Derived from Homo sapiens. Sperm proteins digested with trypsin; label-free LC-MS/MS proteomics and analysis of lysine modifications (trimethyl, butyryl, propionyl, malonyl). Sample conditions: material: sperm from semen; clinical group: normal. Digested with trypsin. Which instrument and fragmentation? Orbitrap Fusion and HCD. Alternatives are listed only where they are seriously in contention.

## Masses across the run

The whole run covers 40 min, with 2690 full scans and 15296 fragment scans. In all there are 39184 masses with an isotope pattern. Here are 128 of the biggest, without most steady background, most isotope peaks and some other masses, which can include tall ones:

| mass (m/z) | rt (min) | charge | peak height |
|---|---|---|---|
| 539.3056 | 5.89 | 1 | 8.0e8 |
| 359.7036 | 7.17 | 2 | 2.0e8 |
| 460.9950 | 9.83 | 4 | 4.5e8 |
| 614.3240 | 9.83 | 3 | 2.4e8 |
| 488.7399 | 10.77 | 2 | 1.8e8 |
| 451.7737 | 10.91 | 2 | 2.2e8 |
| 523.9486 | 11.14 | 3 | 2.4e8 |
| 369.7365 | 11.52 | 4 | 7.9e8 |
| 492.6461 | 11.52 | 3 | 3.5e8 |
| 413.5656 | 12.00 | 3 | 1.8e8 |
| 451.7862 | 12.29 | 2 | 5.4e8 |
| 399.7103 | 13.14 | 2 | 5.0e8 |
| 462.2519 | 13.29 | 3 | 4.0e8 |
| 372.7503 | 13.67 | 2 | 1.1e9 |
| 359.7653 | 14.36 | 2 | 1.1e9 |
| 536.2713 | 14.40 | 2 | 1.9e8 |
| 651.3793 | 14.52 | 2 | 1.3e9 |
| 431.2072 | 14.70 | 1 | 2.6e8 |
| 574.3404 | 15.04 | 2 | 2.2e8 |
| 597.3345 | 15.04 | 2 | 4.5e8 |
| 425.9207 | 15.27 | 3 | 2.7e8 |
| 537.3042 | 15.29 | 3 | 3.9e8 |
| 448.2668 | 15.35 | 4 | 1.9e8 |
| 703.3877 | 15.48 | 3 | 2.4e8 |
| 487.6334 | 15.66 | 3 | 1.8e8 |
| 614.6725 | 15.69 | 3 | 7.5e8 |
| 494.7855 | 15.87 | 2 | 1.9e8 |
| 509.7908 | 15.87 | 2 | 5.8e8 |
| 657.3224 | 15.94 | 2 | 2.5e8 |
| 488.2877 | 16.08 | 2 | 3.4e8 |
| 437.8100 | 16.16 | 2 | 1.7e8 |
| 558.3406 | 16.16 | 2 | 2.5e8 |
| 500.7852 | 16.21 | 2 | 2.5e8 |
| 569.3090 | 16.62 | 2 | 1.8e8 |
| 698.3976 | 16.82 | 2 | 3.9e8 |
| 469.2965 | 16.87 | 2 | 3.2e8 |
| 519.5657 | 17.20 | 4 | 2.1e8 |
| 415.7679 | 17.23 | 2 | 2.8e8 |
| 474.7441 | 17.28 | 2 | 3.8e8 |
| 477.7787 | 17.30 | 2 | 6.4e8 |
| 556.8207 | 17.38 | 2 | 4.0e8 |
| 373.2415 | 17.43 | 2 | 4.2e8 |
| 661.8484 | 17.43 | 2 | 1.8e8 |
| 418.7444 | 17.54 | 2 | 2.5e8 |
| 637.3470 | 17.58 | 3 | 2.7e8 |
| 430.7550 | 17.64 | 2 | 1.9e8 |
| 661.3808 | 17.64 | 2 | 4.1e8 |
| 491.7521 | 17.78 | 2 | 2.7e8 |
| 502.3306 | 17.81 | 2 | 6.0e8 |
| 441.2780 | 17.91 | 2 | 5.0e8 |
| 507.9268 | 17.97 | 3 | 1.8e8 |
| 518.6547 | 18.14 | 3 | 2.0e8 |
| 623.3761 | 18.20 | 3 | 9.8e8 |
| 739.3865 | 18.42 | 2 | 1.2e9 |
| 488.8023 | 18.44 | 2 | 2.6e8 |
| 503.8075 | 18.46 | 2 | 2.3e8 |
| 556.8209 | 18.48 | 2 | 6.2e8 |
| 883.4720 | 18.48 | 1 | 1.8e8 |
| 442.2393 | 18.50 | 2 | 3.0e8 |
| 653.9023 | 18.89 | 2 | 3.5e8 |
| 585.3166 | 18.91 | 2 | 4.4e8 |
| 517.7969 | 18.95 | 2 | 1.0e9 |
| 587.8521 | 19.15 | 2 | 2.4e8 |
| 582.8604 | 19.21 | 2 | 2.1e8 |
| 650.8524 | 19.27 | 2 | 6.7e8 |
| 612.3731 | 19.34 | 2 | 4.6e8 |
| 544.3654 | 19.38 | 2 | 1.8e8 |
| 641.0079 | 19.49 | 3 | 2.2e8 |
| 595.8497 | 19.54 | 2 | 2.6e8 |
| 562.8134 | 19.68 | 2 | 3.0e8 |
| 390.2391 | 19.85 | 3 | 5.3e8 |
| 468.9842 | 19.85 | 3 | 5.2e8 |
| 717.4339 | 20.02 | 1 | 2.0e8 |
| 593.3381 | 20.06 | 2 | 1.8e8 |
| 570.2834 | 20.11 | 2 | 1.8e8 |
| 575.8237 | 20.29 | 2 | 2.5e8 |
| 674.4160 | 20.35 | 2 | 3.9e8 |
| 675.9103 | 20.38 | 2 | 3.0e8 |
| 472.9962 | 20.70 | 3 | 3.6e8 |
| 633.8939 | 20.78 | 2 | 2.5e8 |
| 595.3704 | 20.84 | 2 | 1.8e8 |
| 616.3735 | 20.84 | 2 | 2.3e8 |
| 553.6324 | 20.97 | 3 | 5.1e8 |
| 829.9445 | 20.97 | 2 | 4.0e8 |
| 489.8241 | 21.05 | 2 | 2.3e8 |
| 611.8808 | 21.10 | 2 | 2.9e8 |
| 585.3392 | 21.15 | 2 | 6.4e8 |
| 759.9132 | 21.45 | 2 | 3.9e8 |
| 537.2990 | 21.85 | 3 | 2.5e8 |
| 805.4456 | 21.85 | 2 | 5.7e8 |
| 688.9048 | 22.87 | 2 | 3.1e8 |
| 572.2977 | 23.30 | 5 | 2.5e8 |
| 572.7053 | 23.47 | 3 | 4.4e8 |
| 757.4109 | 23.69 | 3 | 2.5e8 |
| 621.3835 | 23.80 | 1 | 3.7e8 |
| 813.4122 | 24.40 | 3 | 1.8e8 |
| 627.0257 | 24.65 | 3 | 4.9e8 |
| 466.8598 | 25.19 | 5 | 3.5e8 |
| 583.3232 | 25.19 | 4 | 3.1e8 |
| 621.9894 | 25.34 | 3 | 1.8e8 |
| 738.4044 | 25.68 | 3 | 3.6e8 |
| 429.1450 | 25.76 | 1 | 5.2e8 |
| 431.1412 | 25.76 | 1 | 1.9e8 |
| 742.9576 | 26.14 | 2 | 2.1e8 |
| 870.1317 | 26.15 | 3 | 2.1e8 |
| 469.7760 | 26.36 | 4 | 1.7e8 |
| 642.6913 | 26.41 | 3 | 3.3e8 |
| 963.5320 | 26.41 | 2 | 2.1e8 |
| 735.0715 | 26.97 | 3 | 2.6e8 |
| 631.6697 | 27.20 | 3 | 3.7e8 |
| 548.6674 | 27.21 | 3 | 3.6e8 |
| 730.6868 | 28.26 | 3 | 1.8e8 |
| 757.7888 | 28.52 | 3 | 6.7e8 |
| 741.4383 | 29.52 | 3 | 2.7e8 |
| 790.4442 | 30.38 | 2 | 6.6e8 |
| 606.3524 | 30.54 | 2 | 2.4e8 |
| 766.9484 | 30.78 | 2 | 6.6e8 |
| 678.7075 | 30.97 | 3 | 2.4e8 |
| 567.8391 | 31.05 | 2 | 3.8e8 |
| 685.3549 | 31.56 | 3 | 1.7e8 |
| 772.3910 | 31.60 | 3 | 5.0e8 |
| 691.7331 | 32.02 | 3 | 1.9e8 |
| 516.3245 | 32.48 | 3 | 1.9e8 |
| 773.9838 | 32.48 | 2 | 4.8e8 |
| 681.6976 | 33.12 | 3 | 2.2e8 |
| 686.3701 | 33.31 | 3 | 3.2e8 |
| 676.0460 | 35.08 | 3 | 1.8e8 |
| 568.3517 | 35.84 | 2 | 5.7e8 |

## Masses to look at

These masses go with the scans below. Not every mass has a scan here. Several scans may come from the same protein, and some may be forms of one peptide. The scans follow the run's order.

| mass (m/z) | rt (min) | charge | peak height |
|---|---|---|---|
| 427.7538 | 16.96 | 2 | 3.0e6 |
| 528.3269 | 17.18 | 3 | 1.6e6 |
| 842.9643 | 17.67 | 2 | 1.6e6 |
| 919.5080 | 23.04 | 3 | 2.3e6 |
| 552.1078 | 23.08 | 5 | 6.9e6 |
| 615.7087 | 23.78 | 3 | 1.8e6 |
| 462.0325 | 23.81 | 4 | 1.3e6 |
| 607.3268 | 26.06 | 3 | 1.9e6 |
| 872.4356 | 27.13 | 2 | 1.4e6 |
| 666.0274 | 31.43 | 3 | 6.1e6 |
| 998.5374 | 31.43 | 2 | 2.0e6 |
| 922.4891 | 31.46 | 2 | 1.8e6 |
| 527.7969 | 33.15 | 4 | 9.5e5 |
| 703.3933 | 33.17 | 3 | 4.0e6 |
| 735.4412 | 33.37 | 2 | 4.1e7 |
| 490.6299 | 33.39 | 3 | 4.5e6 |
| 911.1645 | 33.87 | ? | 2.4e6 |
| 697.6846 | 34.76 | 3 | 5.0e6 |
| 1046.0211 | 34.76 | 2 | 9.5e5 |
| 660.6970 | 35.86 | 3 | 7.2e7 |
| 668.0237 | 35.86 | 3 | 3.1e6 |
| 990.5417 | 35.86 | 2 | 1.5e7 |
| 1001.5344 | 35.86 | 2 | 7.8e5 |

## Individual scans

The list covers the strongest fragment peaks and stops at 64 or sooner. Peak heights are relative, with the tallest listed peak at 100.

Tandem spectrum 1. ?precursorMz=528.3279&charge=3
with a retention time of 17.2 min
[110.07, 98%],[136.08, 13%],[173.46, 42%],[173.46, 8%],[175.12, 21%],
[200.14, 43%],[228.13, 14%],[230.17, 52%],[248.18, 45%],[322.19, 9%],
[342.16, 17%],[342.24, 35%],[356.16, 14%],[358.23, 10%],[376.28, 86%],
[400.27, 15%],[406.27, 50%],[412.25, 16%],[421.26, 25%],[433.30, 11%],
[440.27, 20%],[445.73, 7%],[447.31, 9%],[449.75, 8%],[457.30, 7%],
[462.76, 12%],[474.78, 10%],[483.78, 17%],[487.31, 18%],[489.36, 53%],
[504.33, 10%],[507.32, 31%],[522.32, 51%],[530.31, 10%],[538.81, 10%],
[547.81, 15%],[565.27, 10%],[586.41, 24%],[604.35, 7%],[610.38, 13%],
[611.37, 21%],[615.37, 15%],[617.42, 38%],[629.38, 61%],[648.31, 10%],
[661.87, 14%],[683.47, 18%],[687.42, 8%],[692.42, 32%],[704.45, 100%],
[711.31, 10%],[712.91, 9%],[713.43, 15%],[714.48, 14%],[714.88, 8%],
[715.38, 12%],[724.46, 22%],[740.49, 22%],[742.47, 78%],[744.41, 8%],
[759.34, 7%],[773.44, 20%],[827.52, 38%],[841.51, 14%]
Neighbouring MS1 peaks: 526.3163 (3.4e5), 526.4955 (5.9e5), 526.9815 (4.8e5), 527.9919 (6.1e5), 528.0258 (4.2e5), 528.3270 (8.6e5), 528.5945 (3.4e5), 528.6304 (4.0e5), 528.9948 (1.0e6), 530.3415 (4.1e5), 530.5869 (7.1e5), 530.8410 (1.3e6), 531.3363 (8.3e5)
Top hit: [TMT6plex]-QVATLHSQLK[TMT6plex]
Chance of being right: 0.99
Source protein: Protein KIBRA (WWC1, Q8IX03)
Assignments: 110.07 Imm-H | 230.17 cleaved tag | 358.23 b1 | 376.28 y1 | 412.25 y5-H2O++ | 421.26 y5++ | 440.27 b6++ | 457.30 b2 | 474.78 b7-H2O++ | 483.78 b7++ | 489.36 y2 | 522.32 precursor-H2O+++ | 538.81 b8-H2O++ | 547.81 b8++ | 604.35 b9++ | 611.37 b4-H2O | 617.42 y3 | 629.38 b4 | 687.42 y4-NH3 | 704.45 y4 | 724.46 b5-H2O | 742.47 b5 | 841.51 y5

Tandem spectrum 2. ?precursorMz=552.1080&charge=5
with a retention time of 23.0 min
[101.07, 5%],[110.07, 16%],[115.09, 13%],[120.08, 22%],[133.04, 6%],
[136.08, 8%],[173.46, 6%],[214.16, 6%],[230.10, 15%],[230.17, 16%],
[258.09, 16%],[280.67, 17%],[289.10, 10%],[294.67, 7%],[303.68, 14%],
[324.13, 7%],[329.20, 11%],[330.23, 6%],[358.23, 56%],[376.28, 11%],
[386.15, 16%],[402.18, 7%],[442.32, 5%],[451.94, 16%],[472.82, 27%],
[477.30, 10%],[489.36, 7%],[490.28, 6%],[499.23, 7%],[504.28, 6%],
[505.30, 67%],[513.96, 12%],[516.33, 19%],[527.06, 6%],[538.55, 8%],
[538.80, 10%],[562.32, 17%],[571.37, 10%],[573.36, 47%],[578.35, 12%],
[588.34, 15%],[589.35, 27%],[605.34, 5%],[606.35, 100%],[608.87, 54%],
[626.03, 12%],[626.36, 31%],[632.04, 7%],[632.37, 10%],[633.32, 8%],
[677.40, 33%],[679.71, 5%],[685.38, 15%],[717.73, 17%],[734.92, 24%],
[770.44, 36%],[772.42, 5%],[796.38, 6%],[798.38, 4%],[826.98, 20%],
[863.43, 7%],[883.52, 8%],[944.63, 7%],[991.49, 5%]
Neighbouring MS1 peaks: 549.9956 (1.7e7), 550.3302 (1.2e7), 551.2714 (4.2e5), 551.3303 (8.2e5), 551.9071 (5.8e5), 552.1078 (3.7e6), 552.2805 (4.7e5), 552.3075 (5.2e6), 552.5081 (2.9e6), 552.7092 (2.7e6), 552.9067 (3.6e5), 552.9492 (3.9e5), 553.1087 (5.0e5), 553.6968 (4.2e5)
Top hit: [TMT6plex]-QFTPC[Carbamidomethyl]QLLADHANSPNK[TMT6plex]K[TMT6plex]
Chance of being right: 0.99
Source protein: Trifunctional enzyme subunit alpha, mitochondrial (HADHA, P40939)
Assignments: 101.07 Imm-Q | 110.07 Imm-H | 120.08 Imm-F | 133.04 Imm-C(cam) | 230.10 int PC[Carbamidomethyl]-CO | 230.17 cleaved tag | 258.09 int PC[Carbamidomethyl] | 289.10 int C[Carbamidomethyl]Q | 324.13 int ADH | 330.23 a1 | 358.23 b1 | 376.28 y1 | 386.15 int PC[Carbamidomethyl]Q | 402.18 int C[Carbamidomethyl]QL | 451.94 y8+++ | 472.82 y4++ | 477.30 a2 | 490.28 y9+++ | 499.23 int PC[Carbamidomethyl]QL | 505.30 b2 | 513.96 y10+++ | 516.33 y5++ | 573.36 y6++ | 578.35 a3 | 588.34 b3-H2O | 589.35 y12+++ | 606.35 b3 | 608.87 y7++ | 632.04 y13+++ | 632.37 y13+++ M+1 | 677.40 y8++ | 685.38 y14+++ | 717.73 y15+++ | 734.92 y9++ | 770.44 y10++ | 826.98 y11++ | 863.43 b5 | 883.52 y12++ | 944.63 y4 | 991.49 b6

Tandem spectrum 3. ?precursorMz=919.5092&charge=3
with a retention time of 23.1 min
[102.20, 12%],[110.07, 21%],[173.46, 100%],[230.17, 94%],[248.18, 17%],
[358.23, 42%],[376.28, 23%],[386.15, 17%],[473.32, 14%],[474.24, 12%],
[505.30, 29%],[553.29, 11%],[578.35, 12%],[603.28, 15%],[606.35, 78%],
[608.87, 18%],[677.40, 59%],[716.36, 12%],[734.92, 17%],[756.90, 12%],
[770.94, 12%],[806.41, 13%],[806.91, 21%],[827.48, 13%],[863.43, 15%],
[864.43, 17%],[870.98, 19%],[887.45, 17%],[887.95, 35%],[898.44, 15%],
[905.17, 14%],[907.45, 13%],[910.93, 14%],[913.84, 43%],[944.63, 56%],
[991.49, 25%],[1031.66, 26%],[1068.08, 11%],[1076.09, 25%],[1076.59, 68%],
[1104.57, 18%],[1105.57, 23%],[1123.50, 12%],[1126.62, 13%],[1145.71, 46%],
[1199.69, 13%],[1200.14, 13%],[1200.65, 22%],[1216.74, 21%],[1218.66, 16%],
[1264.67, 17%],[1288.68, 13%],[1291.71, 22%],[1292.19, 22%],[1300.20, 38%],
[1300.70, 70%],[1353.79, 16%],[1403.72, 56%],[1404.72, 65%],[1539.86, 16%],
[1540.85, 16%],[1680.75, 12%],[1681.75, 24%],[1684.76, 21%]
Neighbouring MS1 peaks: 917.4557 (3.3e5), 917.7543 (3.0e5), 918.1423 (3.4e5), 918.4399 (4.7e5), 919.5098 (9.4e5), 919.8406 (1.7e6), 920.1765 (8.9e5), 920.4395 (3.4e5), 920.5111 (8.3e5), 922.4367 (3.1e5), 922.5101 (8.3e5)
The same neutral mass as scan 2, at another charge and at about the same time. Shared peaks include that scan's b3, b5, b6, y1, y4, y7++, y8++ and y9++.
Top hit: [TMT6plex]-QFTPC[Carbamidomethyl]QLLADHANSPNK[TMT6plex]K[TMT6plex]
Chance of being right: 0.99
Source protein: Trifunctional enzyme subunit alpha, mitochondrial (HADHA, P40939)
Assignments: 110.07 Imm-H | 230.17 cleaved tag | 358.23 b1 | 376.28 y1 | 386.15 int PC[Carbamidomethyl]Q | 505.30 b2 | 578.35 a3 | 606.35 b3 | 608.87 y7++ | 677.40 y8++ | 734.92 y9++ | 806.41 b12++ | 806.91 b12++ M+1 | 863.43 b5 | 898.44 b14-NH3++ | 913.84 precursor-NH3+++ | 944.63 y4 | 991.49 b6 | 1031.66 y5 | 1076.09 y15++ | 1104.57 b7 | 1105.57 b7 M+1 | 1126.62 y16++ | 1145.71 y6 | 1200.14 y17++ | 1200.65 y17++ M+1 | 1216.74 y7 | 1288.68 b9 | 1353.79 y8 | 1403.72 b10 | 1404.72 b10 M+1 | 1539.86 y10

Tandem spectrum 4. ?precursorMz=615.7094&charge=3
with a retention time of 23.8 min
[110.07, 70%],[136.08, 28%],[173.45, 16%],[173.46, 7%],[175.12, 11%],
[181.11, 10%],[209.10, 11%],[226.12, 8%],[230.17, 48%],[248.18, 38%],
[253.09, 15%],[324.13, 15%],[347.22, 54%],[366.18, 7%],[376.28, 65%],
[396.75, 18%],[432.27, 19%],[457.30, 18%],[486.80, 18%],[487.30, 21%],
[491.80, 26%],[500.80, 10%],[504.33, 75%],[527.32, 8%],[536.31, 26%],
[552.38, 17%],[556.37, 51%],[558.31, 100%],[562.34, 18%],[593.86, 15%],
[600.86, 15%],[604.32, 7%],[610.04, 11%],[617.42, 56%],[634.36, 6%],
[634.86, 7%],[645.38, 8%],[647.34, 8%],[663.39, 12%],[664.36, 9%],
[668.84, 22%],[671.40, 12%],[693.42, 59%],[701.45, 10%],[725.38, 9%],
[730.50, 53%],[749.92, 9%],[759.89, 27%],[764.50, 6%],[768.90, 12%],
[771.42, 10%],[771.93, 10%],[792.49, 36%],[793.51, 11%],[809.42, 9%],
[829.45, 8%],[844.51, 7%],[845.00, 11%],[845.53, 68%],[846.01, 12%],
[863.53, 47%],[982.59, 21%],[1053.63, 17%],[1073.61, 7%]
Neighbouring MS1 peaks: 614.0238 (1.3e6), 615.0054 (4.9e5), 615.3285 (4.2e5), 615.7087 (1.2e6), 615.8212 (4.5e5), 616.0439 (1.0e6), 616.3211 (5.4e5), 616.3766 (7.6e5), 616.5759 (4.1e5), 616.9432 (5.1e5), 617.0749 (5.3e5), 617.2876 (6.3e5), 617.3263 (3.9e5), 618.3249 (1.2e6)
Top hit: [TMT6plex]-NLVHVAHDLIQK[TMT6plex]
Chance of being right: 0.99
Source protein: Protein FAM118B (FAM118B, Q9BPY3)
Assignments: 110.07 Imm-H | 181.11 int AH-CO | 209.10 int AH | 230.17 cleaved tag | 253.09 int HD | 324.13 int AHD | 347.22 b4++ | 366.18 int HDL | 376.28 y1 | 396.75 b5++ | 432.27 b6++ | 457.30 b2 | 487.30 y2-NH3 | 491.80 y6++ | 500.80 b7++ | 504.33 y2 | 527.32 y7++ | 556.37 b3 | 558.31 b8++ | 610.04 precursor-NH3+++ | 617.42 y3 | 645.38 y9++ | 671.40 b10++ | 693.42 b4 | 730.50 y4 | 764.50 a5 | 792.49 b5 | 845.53 y5 | 863.53 b6 | 982.59 y6 | 1053.63 y7

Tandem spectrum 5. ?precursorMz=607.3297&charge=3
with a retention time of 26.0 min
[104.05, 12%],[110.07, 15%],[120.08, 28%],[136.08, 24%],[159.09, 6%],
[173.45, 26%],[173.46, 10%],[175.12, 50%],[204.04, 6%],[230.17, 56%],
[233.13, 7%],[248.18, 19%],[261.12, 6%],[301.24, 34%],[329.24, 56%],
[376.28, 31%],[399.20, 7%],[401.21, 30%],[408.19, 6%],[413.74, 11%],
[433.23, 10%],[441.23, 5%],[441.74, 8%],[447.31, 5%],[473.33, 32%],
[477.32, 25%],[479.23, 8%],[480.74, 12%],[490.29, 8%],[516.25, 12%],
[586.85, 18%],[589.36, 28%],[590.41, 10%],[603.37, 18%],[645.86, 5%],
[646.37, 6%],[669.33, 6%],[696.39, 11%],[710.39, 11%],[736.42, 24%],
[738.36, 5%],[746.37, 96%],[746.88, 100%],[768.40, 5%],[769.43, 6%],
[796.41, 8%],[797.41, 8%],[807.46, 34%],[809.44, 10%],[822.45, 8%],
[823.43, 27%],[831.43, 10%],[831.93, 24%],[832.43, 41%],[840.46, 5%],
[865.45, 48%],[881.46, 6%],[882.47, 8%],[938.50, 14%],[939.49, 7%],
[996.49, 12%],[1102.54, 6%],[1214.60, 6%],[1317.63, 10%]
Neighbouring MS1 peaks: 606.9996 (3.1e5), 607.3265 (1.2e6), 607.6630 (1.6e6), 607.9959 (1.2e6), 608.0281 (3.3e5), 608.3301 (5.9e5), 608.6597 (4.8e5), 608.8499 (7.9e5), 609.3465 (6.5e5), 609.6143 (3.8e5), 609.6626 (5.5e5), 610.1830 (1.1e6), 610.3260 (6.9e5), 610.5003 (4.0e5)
Top hit: [TMT6plex]-VPYFAMPVREPER
Chance of being right: 0.99
Source protein: Ciliary microtubule inner protein 2C (CIMIP2C, A6NJV1)
Assignments: 104.05 Imm-M | 120.08 Imm-F | 136.08 Imm-Y | 175.12 y1 | 230.17 cleaved tag | 233.13 int PY-CO | 261.12 int PY | 301.24 a1 | 329.24 b1 | 401.21 y3 | 408.19 int PYF | 433.23 y7-NH3++ | 441.74 y7++ | 479.23 int PYFA | 589.36 b3 | 645.86 b9++ | 646.37 b9++ M+1 | 669.33 y5-NH3 | 710.39 b10++ | 736.42 b4 | 746.37 y12++ | 746.88 y12++ M+1 | 768.40 y6-NH3 | 807.46 b5 | 823.43 b12++ | 865.45 y7-NH3 | 882.47 y7 | 938.50 b6 | 996.49 y8-NH3 | 1214.60 y10-NH3

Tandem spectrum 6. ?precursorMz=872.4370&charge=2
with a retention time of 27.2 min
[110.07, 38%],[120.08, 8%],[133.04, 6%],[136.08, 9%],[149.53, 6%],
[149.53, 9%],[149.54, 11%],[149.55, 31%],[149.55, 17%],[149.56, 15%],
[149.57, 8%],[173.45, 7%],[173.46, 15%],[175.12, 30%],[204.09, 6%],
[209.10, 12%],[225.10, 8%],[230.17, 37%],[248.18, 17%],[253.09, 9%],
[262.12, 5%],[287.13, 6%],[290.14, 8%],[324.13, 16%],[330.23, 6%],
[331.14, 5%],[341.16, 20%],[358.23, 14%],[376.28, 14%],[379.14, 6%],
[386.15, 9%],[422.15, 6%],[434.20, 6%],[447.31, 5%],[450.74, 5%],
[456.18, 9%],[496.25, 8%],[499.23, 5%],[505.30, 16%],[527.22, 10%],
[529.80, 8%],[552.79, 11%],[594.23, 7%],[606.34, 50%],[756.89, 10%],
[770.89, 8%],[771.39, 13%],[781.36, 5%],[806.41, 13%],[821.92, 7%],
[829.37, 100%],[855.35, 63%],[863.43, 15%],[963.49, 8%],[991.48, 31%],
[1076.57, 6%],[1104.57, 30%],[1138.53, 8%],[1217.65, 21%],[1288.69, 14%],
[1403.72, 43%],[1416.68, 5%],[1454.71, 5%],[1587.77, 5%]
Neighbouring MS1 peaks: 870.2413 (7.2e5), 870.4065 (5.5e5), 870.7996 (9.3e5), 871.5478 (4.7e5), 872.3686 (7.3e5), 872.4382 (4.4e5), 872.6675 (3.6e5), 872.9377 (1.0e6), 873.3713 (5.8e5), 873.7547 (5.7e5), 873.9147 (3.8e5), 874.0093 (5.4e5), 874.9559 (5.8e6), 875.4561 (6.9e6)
Compared with scan 2, the neutral mass is about 1012.64 Da lighter. Recurring here: scan 2's b1, b2, b3, b5 and b6.
Top hit: [TMT6plex]-QFTPC[Carbamidomethyl]QLLADHAN
Chance of being right: 0.99
Source protein: Trifunctional enzyme subunit alpha, mitochondrial (HADHA, P40939)
Assignments: 110.07 Imm-H | 120.08 Imm-F | 133.04 Imm-C(cam) | 230.17 cleaved tag | 324.13 y3-NH3 | 330.23 a1 | 341.16 y3 | 358.23 b1 | 386.15 int PC[Carbamidomethyl]Q | 456.18 y4 | 499.23 int PC[Carbamidomethyl]QL | 505.30 b2 | 527.22 y5 | 606.34 b3 | 770.89 b11++ | 771.39 b11++ M+1 | 806.41 b12++ | 863.43 b5 | 963.49 a6 | 991.48 b6 | 1076.57 a7 | 1104.57 b7 | 1138.53 y10 | 1217.65 b8 | 1288.69 b9 | 1403.72 b10

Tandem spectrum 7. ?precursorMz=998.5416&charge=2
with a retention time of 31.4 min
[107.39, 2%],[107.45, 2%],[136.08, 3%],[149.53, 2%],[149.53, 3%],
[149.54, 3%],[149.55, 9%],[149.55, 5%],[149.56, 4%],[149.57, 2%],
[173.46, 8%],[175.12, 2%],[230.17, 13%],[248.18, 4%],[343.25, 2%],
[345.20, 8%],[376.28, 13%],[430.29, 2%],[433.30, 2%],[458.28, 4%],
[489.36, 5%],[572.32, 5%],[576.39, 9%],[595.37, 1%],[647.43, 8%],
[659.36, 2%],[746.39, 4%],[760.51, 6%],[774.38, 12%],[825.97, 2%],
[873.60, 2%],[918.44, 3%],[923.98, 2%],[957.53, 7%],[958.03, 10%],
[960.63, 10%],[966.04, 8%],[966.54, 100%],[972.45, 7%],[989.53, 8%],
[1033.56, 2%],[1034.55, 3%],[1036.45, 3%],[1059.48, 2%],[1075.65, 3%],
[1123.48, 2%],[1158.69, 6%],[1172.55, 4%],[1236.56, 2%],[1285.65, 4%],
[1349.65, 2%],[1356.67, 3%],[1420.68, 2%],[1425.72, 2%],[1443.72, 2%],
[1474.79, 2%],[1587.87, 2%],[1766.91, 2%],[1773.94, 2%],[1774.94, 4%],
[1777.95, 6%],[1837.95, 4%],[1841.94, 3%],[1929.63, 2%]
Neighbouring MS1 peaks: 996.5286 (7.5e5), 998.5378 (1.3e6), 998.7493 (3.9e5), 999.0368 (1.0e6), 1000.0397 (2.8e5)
Top hit: [TMT6plex]-DLNSDM[Oxidation]DSILASLK[TMT6plex]
Chance of being right: 0.99
Source protein: Trifunctional enzyme subunit alpha, mitochondrial (HADHA, P40939)
Assignments: 230.17 cleaved tag | 345.20 b1 | 376.28 y1 | 430.29 a2 | 458.28 b2 | 489.36 y2 | 572.32 b3 | 576.39 y3 | 647.43 y4 | 659.36 b4 | 746.39 a5 | 760.51 y5 | 774.38 b5 | 873.60 y6 | 960.63 y7 | 966.54 precursor-CH4SO++ | 972.45 b7-CH4SO | 989.53 precursor-H2O++ | 1036.45 b7 | 1059.48 b8-CH4SO | 1075.65 y8 | 1123.48 b8 | 1158.69 y9-CH4SO | 1236.56 b9 | 1285.65 b10-CH4SO | 1349.65 b10 | 1420.68 b11 | 1443.72 b12-CH4SO | 1474.79 y12-CH4SO | 1587.87 y13-CH4SO

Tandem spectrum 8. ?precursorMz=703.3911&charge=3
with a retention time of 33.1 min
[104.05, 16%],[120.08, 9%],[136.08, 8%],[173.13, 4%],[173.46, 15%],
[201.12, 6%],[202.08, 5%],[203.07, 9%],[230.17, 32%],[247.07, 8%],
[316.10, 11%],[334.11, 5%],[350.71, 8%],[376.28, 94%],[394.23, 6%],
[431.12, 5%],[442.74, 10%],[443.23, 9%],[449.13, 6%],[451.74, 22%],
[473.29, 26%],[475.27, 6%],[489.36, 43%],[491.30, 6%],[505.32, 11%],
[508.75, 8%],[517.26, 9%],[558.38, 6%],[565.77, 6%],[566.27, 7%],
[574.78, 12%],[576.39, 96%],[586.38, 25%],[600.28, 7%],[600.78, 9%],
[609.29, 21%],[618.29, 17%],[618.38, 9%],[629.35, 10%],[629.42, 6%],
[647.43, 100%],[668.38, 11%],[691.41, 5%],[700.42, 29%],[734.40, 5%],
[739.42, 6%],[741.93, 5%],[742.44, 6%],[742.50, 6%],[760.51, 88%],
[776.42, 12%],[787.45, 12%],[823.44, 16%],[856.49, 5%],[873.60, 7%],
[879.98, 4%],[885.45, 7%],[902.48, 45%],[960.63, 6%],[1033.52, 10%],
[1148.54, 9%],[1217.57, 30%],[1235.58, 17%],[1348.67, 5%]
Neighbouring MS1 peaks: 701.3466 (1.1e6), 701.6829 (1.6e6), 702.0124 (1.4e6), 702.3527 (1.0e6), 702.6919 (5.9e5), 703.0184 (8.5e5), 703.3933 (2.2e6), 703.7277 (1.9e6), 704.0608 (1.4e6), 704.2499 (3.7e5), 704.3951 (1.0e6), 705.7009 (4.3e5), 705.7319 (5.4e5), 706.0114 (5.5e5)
Relative to scan 7, the neutral mass is about 112.08 Da heavier. The peaks in common include scan 7's y1, y2, y3, y4, y5, y6 and y7. Shifted by that mass: that scan's b7 to 1148.54 (b8 here), b8 to 1235.58 (b9 here), b9 to 1348.67 (b10 here).
Top hit: K[TMT6plex]DLNSDMDSILASLK[TMT6plex]
Chance of being right: 0.85
Also possible: [TMT6plex]-KDLNSDMDSILASLK[TMT6plex], probability 0.10
Source protein: Trifunctional enzyme subunit alpha, mitochondrial (HADHA, P40939)
Assignments, taking the likeliest candidate: 104.05 Imm-M | 173.13 int SI-CO | 201.12 int SI | 202.08 int NS | 203.07 int SD | 230.17 cleaved tag | 247.07 int DM | 316.10 int SDM-H2O | 334.11 int SDM | 350.71 b4++ | 376.28 y1 | 394.23 b5++ | 442.74 b6-H2O++ | 443.23 b6-NH3++ | 449.13 int SDMD | 451.74 b6++ | 473.29 b2 | 489.36 y2 | 508.75 b7-NH3++ | 517.26 b7++ | 558.38 a3 | 565.77 b8-H2O++ | 566.27 b8-NH3++ | 574.78 b8++ | 576.39 y3 | 586.38 b3 | 609.29 b9-H2O++ | 618.29 b9++ | 629.42 y4-H2O | 647.43 y4 | 700.42 b4 | 742.50 y5-H2O | 760.51 y5 | 787.45 b5 | 873.60 y6 | 885.45 b6-NH3 | 902.48 b6 | 960.63 y7 | 1033.52 b7 | 1148.54 b8 | 1217.57 b9-H2O | 1235.58 b9 | 1348.67 b10

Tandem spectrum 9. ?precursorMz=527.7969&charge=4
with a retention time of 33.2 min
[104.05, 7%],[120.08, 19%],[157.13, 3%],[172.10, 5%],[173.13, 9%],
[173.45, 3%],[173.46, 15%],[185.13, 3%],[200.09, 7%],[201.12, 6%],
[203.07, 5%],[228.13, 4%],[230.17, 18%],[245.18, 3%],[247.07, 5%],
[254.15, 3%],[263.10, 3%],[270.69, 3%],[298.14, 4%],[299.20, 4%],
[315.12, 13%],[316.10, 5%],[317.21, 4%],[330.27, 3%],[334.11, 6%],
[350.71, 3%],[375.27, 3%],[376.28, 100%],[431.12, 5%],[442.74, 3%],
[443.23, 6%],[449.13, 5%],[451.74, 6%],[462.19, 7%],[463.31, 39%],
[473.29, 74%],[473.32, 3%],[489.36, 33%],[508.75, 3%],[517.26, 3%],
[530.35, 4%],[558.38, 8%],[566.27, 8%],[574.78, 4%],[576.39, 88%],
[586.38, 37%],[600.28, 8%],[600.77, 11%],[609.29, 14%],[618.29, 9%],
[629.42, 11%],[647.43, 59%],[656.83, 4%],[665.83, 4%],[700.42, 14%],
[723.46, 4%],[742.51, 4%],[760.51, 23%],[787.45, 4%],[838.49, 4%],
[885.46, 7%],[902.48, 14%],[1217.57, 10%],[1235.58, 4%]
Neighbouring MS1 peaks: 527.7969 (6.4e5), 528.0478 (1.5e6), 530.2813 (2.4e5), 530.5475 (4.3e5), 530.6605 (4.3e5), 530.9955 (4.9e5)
The same neutral mass as scan 8, at another charge and at about the same time. The peaks in common include scan 8's b8++, b9, b9++, y1, y2, y3, y4 and y5.
Top hit: K[TMT6plex]DLNSDMDSILASLK[TMT6plex]
Chance of being right: 0.95
Source protein: Trifunctional enzyme subunit alpha, mitochondrial (HADHA, P40939)
Assignments: 104.05 Imm-M | 157.13 int LA-CO | 173.13 int SI-CO | 185.13 int LA | 201.12 int SI | 203.07 int SD | 228.13 int LN | 230.17 cleaved tag | 245.18 y2++ | 247.07 int DM | 316.10 int SDM-H2O | 330.27 a1 | 334.11 int SDM | 350.71 b4++ | 376.28 y1 | 442.74 b6-H2O++ | 443.23 b6-NH3++ | 449.13 int SDMD | 451.74 b6++ | 473.29 b2 | 489.36 y2 | 508.75 b7-NH3++ | 517.26 b7++ | 558.38 a3 | 566.27 b8-NH3++ | 574.78 b8++ | 576.39 y3 | 586.38 b3 | 609.29 b9-H2O++ | 618.29 b9++ | 629.42 y4-H2O | 647.43 y4 | 665.83 b10-H2O++ | 700.42 b4 | 742.51 y5-H2O | 760.51 y5 | 787.45 b5 | 885.46 b6-NH3 | 902.48 b6 | 1217.57 b9-H2O | 1235.58 b9

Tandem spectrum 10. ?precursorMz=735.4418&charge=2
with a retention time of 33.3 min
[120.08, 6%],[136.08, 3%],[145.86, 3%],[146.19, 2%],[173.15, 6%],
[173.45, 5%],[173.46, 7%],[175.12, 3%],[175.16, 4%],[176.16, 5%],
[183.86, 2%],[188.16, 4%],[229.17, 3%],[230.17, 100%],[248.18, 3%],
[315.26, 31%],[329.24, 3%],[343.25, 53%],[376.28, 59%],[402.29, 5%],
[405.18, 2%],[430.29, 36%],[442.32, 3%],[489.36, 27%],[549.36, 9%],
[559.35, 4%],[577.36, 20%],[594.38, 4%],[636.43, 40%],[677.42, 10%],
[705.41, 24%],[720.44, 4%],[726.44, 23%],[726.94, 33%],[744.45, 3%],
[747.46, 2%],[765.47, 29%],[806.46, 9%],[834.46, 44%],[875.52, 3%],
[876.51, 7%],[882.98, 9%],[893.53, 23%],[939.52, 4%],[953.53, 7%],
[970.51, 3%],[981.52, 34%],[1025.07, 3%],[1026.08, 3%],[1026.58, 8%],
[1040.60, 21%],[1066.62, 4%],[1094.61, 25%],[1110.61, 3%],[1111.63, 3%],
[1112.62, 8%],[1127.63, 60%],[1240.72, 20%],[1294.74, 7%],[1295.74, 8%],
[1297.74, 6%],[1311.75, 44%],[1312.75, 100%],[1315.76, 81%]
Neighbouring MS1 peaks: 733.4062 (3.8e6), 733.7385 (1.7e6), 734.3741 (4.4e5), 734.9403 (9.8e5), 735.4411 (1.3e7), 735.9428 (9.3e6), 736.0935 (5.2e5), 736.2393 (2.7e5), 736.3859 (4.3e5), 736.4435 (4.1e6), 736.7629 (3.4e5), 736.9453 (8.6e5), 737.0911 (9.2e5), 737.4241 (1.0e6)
Top hit: [TMT6plex]-LSFQEFLK[TMT6plex]
Chance of being right: 0.99
Source protein: Follistatin-related protein 1 (FSTL1, Q12841)
Assignments: 120.08 Imm-F | 230.17 cleaved tag | 315.26 a1 | 343.25 b1 | 376.28 y1 | 402.29 a2 | 405.18 int FQE | 430.29 b2 | 489.36 y2 | 549.36 a3 | 559.35 b3-H2O | 577.36 b3 | 636.43 y3 | 677.42 a4 | 705.41 b4 | 726.44 precursor-H2O++ | 726.94 precursor-NH3++ | 747.46 y4-H2O | 765.47 y4 | 806.46 a5 | 834.46 b5 | 875.52 y5-H2O | 876.51 y5-NH3 | 893.53 y5 | 953.53 a6 | 981.52 b6 | 1040.60 y6 | 1066.62 a7 | 1094.61 b7 | 1110.61 y7-NH3 | 1127.63 y7

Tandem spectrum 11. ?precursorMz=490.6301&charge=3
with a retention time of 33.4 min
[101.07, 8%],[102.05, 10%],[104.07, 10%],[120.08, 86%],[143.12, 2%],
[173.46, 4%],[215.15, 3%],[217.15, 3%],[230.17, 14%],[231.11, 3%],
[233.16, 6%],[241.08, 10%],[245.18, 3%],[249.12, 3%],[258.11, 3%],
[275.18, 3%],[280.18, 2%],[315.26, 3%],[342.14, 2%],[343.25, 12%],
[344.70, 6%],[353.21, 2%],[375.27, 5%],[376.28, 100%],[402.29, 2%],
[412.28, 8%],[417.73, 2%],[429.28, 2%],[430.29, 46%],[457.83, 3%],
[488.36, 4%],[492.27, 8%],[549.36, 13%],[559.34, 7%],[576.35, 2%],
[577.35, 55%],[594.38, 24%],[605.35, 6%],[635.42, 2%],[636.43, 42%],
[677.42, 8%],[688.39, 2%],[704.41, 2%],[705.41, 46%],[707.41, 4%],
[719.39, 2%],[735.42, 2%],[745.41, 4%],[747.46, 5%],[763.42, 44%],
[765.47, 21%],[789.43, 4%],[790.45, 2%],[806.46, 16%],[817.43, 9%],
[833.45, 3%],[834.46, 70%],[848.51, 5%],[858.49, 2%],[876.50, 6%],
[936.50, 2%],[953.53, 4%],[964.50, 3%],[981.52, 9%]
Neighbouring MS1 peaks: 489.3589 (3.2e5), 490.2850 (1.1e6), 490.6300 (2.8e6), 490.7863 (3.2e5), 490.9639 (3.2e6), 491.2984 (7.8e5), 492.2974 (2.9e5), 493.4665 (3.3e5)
Same neutral mass as scan 10, in a different charge state and at about the same time. The peaks in common include scan 10's b2, b3, b4, b5, b6, y1, y3 and y4.
Top hit: [TMT6plex]-LSFQEFLK[TMT6plex]
Chance of being right: 0.99
Source protein: Follistatin-related protein 1 (FSTL1, Q12841)
Assignments: 101.07 Imm-Q | 102.05 Imm-E | 120.08 Imm-F | 230.17 cleaved tag | 245.18 y2++ | 258.11 int QE | 315.26 a1 | 343.25 b1 | 376.28 y1 | 402.29 a2 | 412.28 b2-H2O | 430.29 b2 | 549.36 a3 | 559.34 b3-H2O | 577.35 b3 | 636.43 y3 | 677.42 a4 | 688.39 b4-NH3 | 705.41 b4 | 747.46 y4-H2O | 765.47 y4 | 806.46 a5 | 817.43 b5-NH3 | 834.46 b5 | 876.50 y5-NH3 | 953.53 a6 | 964.50 b6-NH3 | 981.52 b6

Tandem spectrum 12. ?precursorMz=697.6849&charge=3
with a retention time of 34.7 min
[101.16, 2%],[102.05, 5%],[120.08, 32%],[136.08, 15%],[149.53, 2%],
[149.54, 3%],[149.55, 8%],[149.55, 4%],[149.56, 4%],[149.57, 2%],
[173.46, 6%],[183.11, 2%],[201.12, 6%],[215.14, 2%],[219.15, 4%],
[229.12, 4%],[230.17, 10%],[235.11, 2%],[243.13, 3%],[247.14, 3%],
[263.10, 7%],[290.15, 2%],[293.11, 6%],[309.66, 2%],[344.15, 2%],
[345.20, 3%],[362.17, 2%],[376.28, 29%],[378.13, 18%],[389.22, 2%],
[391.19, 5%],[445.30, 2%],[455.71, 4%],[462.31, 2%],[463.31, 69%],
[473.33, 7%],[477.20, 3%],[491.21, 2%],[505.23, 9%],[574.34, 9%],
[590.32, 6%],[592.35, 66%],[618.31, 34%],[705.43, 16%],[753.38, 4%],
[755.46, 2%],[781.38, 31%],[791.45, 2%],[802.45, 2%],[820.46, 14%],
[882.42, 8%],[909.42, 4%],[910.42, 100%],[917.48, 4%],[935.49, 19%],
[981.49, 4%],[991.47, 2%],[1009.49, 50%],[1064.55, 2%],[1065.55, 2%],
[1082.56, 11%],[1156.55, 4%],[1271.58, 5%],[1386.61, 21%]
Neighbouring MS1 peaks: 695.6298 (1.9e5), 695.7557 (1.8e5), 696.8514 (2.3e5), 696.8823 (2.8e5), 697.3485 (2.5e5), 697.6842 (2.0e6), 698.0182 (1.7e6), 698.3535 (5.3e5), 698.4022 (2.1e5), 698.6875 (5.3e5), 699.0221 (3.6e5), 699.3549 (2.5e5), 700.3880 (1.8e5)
Top hit: [TMT6plex]-DC[Carbamidomethyl]LYEVFDDLESK[TMT6plex]
Chance of being right: 0.99
Source protein: Protein FAM118B (FAM118B, Q9BPY3)
Assignments: 102.05 Imm-E | 120.08 Imm-F | 136.08 Imm-Y | 201.12 int EV-CO | 215.14 int LE-CO | 219.15 int VF-CO | 229.12 int EV | 230.17 cleaved tag | 235.11 int FD-CO | 243.13 int LE | 247.14 int VF | 263.10 int FD | 293.11 int YE | 344.15 int DDL | 345.20 b1 | 362.17 int VFD | 376.28 y1 | 378.13 int FDD | 445.30 y2-H2O | 463.31 y2 | 477.20 int VFDD | 491.21 int EVFD | 505.23 b2 | 574.34 y3-H2O | 590.32 a3 | 592.35 y3 | 618.31 b3 | 705.43 y4 | 753.38 a4 | 781.38 b4 | 802.45 y5-H2O | 820.46 y5 | 882.42 a5 | 910.42 b5 | 917.48 y6-H2O | 935.49 y6 | 981.49 a6 | 991.47 b6-H2O | 1009.49 b6 | 1064.55 y7-H2O | 1065.55 y7-H2O M+1 | 1082.56 y7 | 1156.55 b7 | 1271.58 b8 | 1386.61 b9

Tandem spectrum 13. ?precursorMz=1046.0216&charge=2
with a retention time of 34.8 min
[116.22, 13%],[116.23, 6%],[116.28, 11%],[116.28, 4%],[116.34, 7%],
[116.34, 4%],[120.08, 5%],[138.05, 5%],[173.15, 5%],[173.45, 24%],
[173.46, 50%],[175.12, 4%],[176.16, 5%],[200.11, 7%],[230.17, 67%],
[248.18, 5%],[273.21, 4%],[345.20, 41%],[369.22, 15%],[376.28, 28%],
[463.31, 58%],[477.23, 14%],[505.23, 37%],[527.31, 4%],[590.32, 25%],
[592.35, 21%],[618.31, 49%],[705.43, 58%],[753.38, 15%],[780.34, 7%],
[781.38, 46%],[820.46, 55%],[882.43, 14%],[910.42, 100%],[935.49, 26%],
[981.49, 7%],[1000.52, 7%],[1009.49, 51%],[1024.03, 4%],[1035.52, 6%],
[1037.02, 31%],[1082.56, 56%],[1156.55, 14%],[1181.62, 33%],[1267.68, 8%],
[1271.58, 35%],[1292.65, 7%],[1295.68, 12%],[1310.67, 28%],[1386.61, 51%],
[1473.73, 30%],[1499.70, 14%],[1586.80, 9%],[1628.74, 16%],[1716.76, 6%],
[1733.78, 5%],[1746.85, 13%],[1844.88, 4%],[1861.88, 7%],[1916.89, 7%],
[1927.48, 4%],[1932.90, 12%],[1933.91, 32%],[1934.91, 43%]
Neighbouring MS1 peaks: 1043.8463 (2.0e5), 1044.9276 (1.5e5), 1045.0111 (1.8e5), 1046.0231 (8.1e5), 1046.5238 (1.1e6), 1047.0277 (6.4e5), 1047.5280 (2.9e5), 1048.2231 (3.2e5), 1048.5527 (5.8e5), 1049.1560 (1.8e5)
The same neutral mass as scan 12, in a different charge state and at about the same time. Recurring here: scan 12's b9, y1, y2, y3, y4, y5, y6 and y7.
Top hit: [TMT6plex]-DC[Carbamidomethyl]LYEVFDDLESK[TMT6plex]
Chance of being right: 0.99
Source protein: Protein FAM118B (FAM118B, Q9BPY3)
Assignments: 120.08 Imm-F | 230.17 cleaved tag | 345.20 b1 | 376.28 y1 | 463.31 y2 | 477.23 a2 | 505.23 b2 | 590.32 a3 | 592.35 y3 | 618.31 b3 | 705.43 y4 | 753.38 a4 | 781.38 b4 | 820.46 y5 | 882.43 a5 | 910.42 b5 | 935.49 y6 | 981.49 a6 | 1009.49 b6 | 1037.02 precursor-H2O++ | 1082.56 y7 | 1156.55 b7 | 1181.62 y8 | 1271.58 b8 | 1292.65 y9-H2O | 1310.67 y9 | 1386.61 b9 | 1473.73 y10 | 1499.70 b10 | 1586.80 y11 | 1628.74 b11 | 1746.85 y12

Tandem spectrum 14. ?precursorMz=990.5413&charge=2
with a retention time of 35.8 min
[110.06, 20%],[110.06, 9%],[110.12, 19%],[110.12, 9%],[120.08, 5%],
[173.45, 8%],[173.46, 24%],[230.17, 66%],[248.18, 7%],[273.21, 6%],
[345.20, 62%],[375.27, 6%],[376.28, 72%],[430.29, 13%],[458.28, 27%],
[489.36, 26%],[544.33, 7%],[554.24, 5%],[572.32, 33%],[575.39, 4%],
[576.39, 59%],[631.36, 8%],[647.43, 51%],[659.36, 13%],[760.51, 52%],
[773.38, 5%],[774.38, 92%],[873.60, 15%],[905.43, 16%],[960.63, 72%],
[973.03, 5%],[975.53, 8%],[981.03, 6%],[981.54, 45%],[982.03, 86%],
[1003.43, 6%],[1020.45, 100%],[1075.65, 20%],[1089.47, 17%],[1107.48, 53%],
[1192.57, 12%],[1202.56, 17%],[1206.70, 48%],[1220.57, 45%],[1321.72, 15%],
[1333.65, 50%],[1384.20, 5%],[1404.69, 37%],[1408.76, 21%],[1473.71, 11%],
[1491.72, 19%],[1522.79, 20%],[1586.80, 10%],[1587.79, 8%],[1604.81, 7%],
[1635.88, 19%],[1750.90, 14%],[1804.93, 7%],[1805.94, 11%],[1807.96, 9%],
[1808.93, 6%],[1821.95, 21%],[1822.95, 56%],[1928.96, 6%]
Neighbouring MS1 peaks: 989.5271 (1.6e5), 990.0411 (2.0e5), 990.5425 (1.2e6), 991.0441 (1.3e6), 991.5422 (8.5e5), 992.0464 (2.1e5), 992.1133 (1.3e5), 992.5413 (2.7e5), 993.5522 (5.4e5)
Compared with scan 7, this peptide measures about 16.00 Da lighter. Recurring here: scan 7's y1, y2, y3, y4, y5, y6, y7 and y8. Shifted by that mass: scan 7's b7 to 1020.45, b8 to 1107.48, b9 to 1220.57, b10 to 1333.65, b11 to 1404.69.
Top hit: [TMT6plex]-DLNSDMDSILASLK[TMT6plex]
Chance of being right: 0.99
Source protein: Trifunctional enzyme subunit alpha, mitochondrial (HADHA, P40939)
Assignments: 230.17 cleaved tag | 345.20 b1 | 376.28 y1 | 430.29 a2 | 458.28 b2 | 489.36 y2 | 544.33 a3 | 572.32 b3 | 576.39 y3 | 631.36 a4 | 647.43 y4 | 659.36 b4 | 760.51 y5 | 774.38 b5 | 873.60 y6 | 905.43 b6 | 960.63 y7 | 981.54 precursor-H2O++ | 982.03 precursor-NH3++ | 1003.43 b7-NH3 | 1020.45 b7 | 1075.65 y8 | 1089.47 b8-H2O | 1107.48 b8 | 1192.57 a9 | 1202.56 b9-H2O | 1206.70 y9 | 1220.57 b9 | 1321.72 y10 | 1333.65 b10 | 1404.69 b11 | 1408.76 y11 | 1473.71 b12-H2O | 1491.72 b12 | 1522.79 y12 | 1586.80 b13-H2O | 1587.79 b13-NH3 | 1604.81 b13 | 1635.88 y13

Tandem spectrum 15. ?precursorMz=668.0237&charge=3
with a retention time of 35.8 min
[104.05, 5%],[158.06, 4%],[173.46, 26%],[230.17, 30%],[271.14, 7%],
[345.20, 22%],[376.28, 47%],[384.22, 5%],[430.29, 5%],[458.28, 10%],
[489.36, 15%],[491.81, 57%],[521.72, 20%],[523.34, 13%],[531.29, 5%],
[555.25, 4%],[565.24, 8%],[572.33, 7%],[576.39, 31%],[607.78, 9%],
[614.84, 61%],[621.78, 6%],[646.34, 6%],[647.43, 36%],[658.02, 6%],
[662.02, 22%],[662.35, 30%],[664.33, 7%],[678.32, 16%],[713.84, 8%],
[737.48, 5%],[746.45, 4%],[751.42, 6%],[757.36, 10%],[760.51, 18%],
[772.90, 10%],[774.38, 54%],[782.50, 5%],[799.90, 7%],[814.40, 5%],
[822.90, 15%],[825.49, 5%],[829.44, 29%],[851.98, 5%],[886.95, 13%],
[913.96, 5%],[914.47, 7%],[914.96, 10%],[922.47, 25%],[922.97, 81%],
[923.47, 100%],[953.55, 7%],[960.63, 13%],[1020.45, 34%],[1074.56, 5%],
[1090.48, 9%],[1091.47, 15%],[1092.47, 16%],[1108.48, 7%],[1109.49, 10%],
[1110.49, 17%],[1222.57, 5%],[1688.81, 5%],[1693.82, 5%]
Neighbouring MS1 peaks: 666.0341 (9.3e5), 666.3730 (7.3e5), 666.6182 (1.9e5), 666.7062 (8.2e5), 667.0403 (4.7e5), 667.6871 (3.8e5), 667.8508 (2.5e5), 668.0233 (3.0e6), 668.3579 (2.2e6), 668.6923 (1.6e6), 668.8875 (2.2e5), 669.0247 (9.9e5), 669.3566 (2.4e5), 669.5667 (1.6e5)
Against scan 14, this peptide measures about 21.98 Da heavier. Recurring here: scan 14's b3, b5, y1, y2, y3, y4, y5 and y7.
Top hit: [TMT6plex]-DLNSDMDSILASLK[TMT6plex] and a sodium ion in place of a proton (+21.982 Da), position not fixed by the fragments
Chance of being right: 0.90
Source protein: Trifunctional enzyme subunit alpha, mitochondrial (HADHA, P40939)
Assignments: 104.05 Imm-M | 230.17 cleaved tag | 345.20 b1 | 376.28 y1 | 430.29 a2 | 458.28 b2 | 489.36 y2 | 572.33 b3 | 576.39 y3 | 614.84 y9++ | 647.43 y4 | 662.02 precursor-H2O+++ | 662.35 precursor-NH3+++ | 757.36 b5-NH3 | 760.51 y5 | 772.90 y12++ | 774.38 b5 | 829.44 y13++ | 960.63 y7

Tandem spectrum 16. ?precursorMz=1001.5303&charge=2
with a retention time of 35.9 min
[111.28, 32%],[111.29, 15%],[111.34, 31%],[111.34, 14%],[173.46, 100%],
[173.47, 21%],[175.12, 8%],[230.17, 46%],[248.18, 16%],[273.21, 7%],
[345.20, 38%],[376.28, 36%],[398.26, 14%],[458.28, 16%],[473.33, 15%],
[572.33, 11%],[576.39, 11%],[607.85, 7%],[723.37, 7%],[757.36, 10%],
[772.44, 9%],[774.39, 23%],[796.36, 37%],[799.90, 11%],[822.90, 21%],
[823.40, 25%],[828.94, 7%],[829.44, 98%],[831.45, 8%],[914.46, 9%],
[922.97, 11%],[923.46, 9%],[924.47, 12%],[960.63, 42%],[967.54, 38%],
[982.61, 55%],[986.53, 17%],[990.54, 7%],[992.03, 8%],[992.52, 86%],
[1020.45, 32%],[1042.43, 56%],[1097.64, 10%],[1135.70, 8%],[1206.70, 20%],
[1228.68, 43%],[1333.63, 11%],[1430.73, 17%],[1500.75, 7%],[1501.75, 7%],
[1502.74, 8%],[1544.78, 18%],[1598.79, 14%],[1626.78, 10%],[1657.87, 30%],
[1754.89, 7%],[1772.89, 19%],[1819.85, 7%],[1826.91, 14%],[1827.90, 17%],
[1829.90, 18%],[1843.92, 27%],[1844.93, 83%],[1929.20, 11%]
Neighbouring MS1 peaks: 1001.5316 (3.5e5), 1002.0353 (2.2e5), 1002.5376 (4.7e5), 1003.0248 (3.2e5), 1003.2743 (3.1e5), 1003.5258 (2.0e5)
Same neutral mass as scan 15, in a different charge state and at about the same time. Shared peaks include scan 15's b1, b2, b3, b5, y1, y3, y7 and y13++.
Top hit: [TMT6plex]-DLNSDMDSILASLK[TMT6plex], carrying a sodium ion in place of a proton (+21.982 Da) at an undetermined site
Chance of being right: 0.90
Source protein: Trifunctional enzyme subunit alpha, mitochondrial (HADHA, P40939)
Assignments: 230.17 cleaved tag | 345.20 b1 | 376.28 y1 | 458.28 b2 | 572.33 b3 | 576.39 y3 | 757.36 b5-NH3 | 774.39 b5 | 829.44 y13++ | 960.63 y7 | 992.52 precursor-H2O++ | 1042.43 b7 | 1097.64 y8 | 1228.68 y9 | 1430.73 y11 | 1544.78 y12 | 1598.79 a13 | 1626.78 b13 | 1657.87 y13

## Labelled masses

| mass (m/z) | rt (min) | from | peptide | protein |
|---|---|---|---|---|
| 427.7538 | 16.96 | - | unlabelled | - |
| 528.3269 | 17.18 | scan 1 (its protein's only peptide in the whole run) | [TMT6plex]-QVATLHSQLK[TMT6plex] | WWC1 (rests on one peptide) |
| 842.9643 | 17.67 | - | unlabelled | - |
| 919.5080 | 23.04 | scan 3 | [TMT6plex]-QFTPC[Carbamidomethyl]QLLADHANSPNK[TMT6plex]K[TMT6plex] | HADHA |
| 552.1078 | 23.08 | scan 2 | [TMT6plex]-QFTPC[Carbamidomethyl]QLLADHANSPNK[TMT6plex]K[TMT6plex] | HADHA |
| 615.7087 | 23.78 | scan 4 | [TMT6plex]-NLVHVAHDLIQK[TMT6plex] | FAM118B |
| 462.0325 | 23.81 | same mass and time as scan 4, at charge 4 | [TMT6plex]-NLVHVAHDLIQK[TMT6plex] | FAM118B |
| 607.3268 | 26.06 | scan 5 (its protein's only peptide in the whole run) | [TMT6plex]-VPYFAMPVREPER | CIMIP2C (rests on one peptide) |
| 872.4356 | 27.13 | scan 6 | [TMT6plex]-QFTPC[Carbamidomethyl]QLLADHAN | HADHA |
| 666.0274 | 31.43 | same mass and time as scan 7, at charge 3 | [TMT6plex]-DLNSDM[Oxidation]DSILASLK[TMT6plex] | HADHA |
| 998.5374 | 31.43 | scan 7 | [TMT6plex]-DLNSDM[Oxidation]DSILASLK[TMT6plex] | HADHA |
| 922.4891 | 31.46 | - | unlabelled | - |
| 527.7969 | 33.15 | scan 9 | K[TMT6plex]DLNSDMDSILASLK[TMT6plex] | HADHA |
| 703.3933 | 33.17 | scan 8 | K[TMT6plex]DLNSDMDSILASLK[TMT6plex] (site uncertain) | HADHA |
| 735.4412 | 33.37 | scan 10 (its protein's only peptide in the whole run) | [TMT6plex]-LSFQEFLK[TMT6plex] | FSTL1 (rests on one peptide) |
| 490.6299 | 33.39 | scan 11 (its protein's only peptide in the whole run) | [TMT6plex]-LSFQEFLK[TMT6plex] | FSTL1 (rests on one peptide) |
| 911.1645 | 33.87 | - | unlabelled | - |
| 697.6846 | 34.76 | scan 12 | [TMT6plex]-DC[Carbamidomethyl]LYEVFDDLESK[TMT6plex] | FAM118B |
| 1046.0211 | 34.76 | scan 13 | [TMT6plex]-DC[Carbamidomethyl]LYEVFDDLESK[TMT6plex] | FAM118B |
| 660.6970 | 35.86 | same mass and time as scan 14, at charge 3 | [TMT6plex]-DLNSDMDSILASLK[TMT6plex] | HADHA |
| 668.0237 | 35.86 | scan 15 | [TMT6plex]-DLNSDMDSILASLK[TMT6plex] + a sodium ion in place of a proton (+21.982 Da) (site open) | HADHA |
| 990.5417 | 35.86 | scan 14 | [TMT6plex]-DLNSDMDSILASLK[TMT6plex] | HADHA |
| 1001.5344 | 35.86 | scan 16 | [TMT6plex]-DLNSDMDSILASLK[TMT6plex] and a sodium ion in place of a proton (+21.982 Da), position not fixed by the fragments | HADHA |

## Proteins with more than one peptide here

- Scans 2, 3, 6, 7, 8, 9, 14, 15 and 16: 4 peptides of Trifunctional enzyme subunit alpha, mitochondrial (HADHA, P40939). These scans cover residues 646-660 and 743-760 of its 763 residues.
- Scans 4, 12 and 13: 2 peptides of Protein FAM118B (FAM118B, Q9BPY3). These scans cover residues 99-110 and 125-137 of its 351 residues.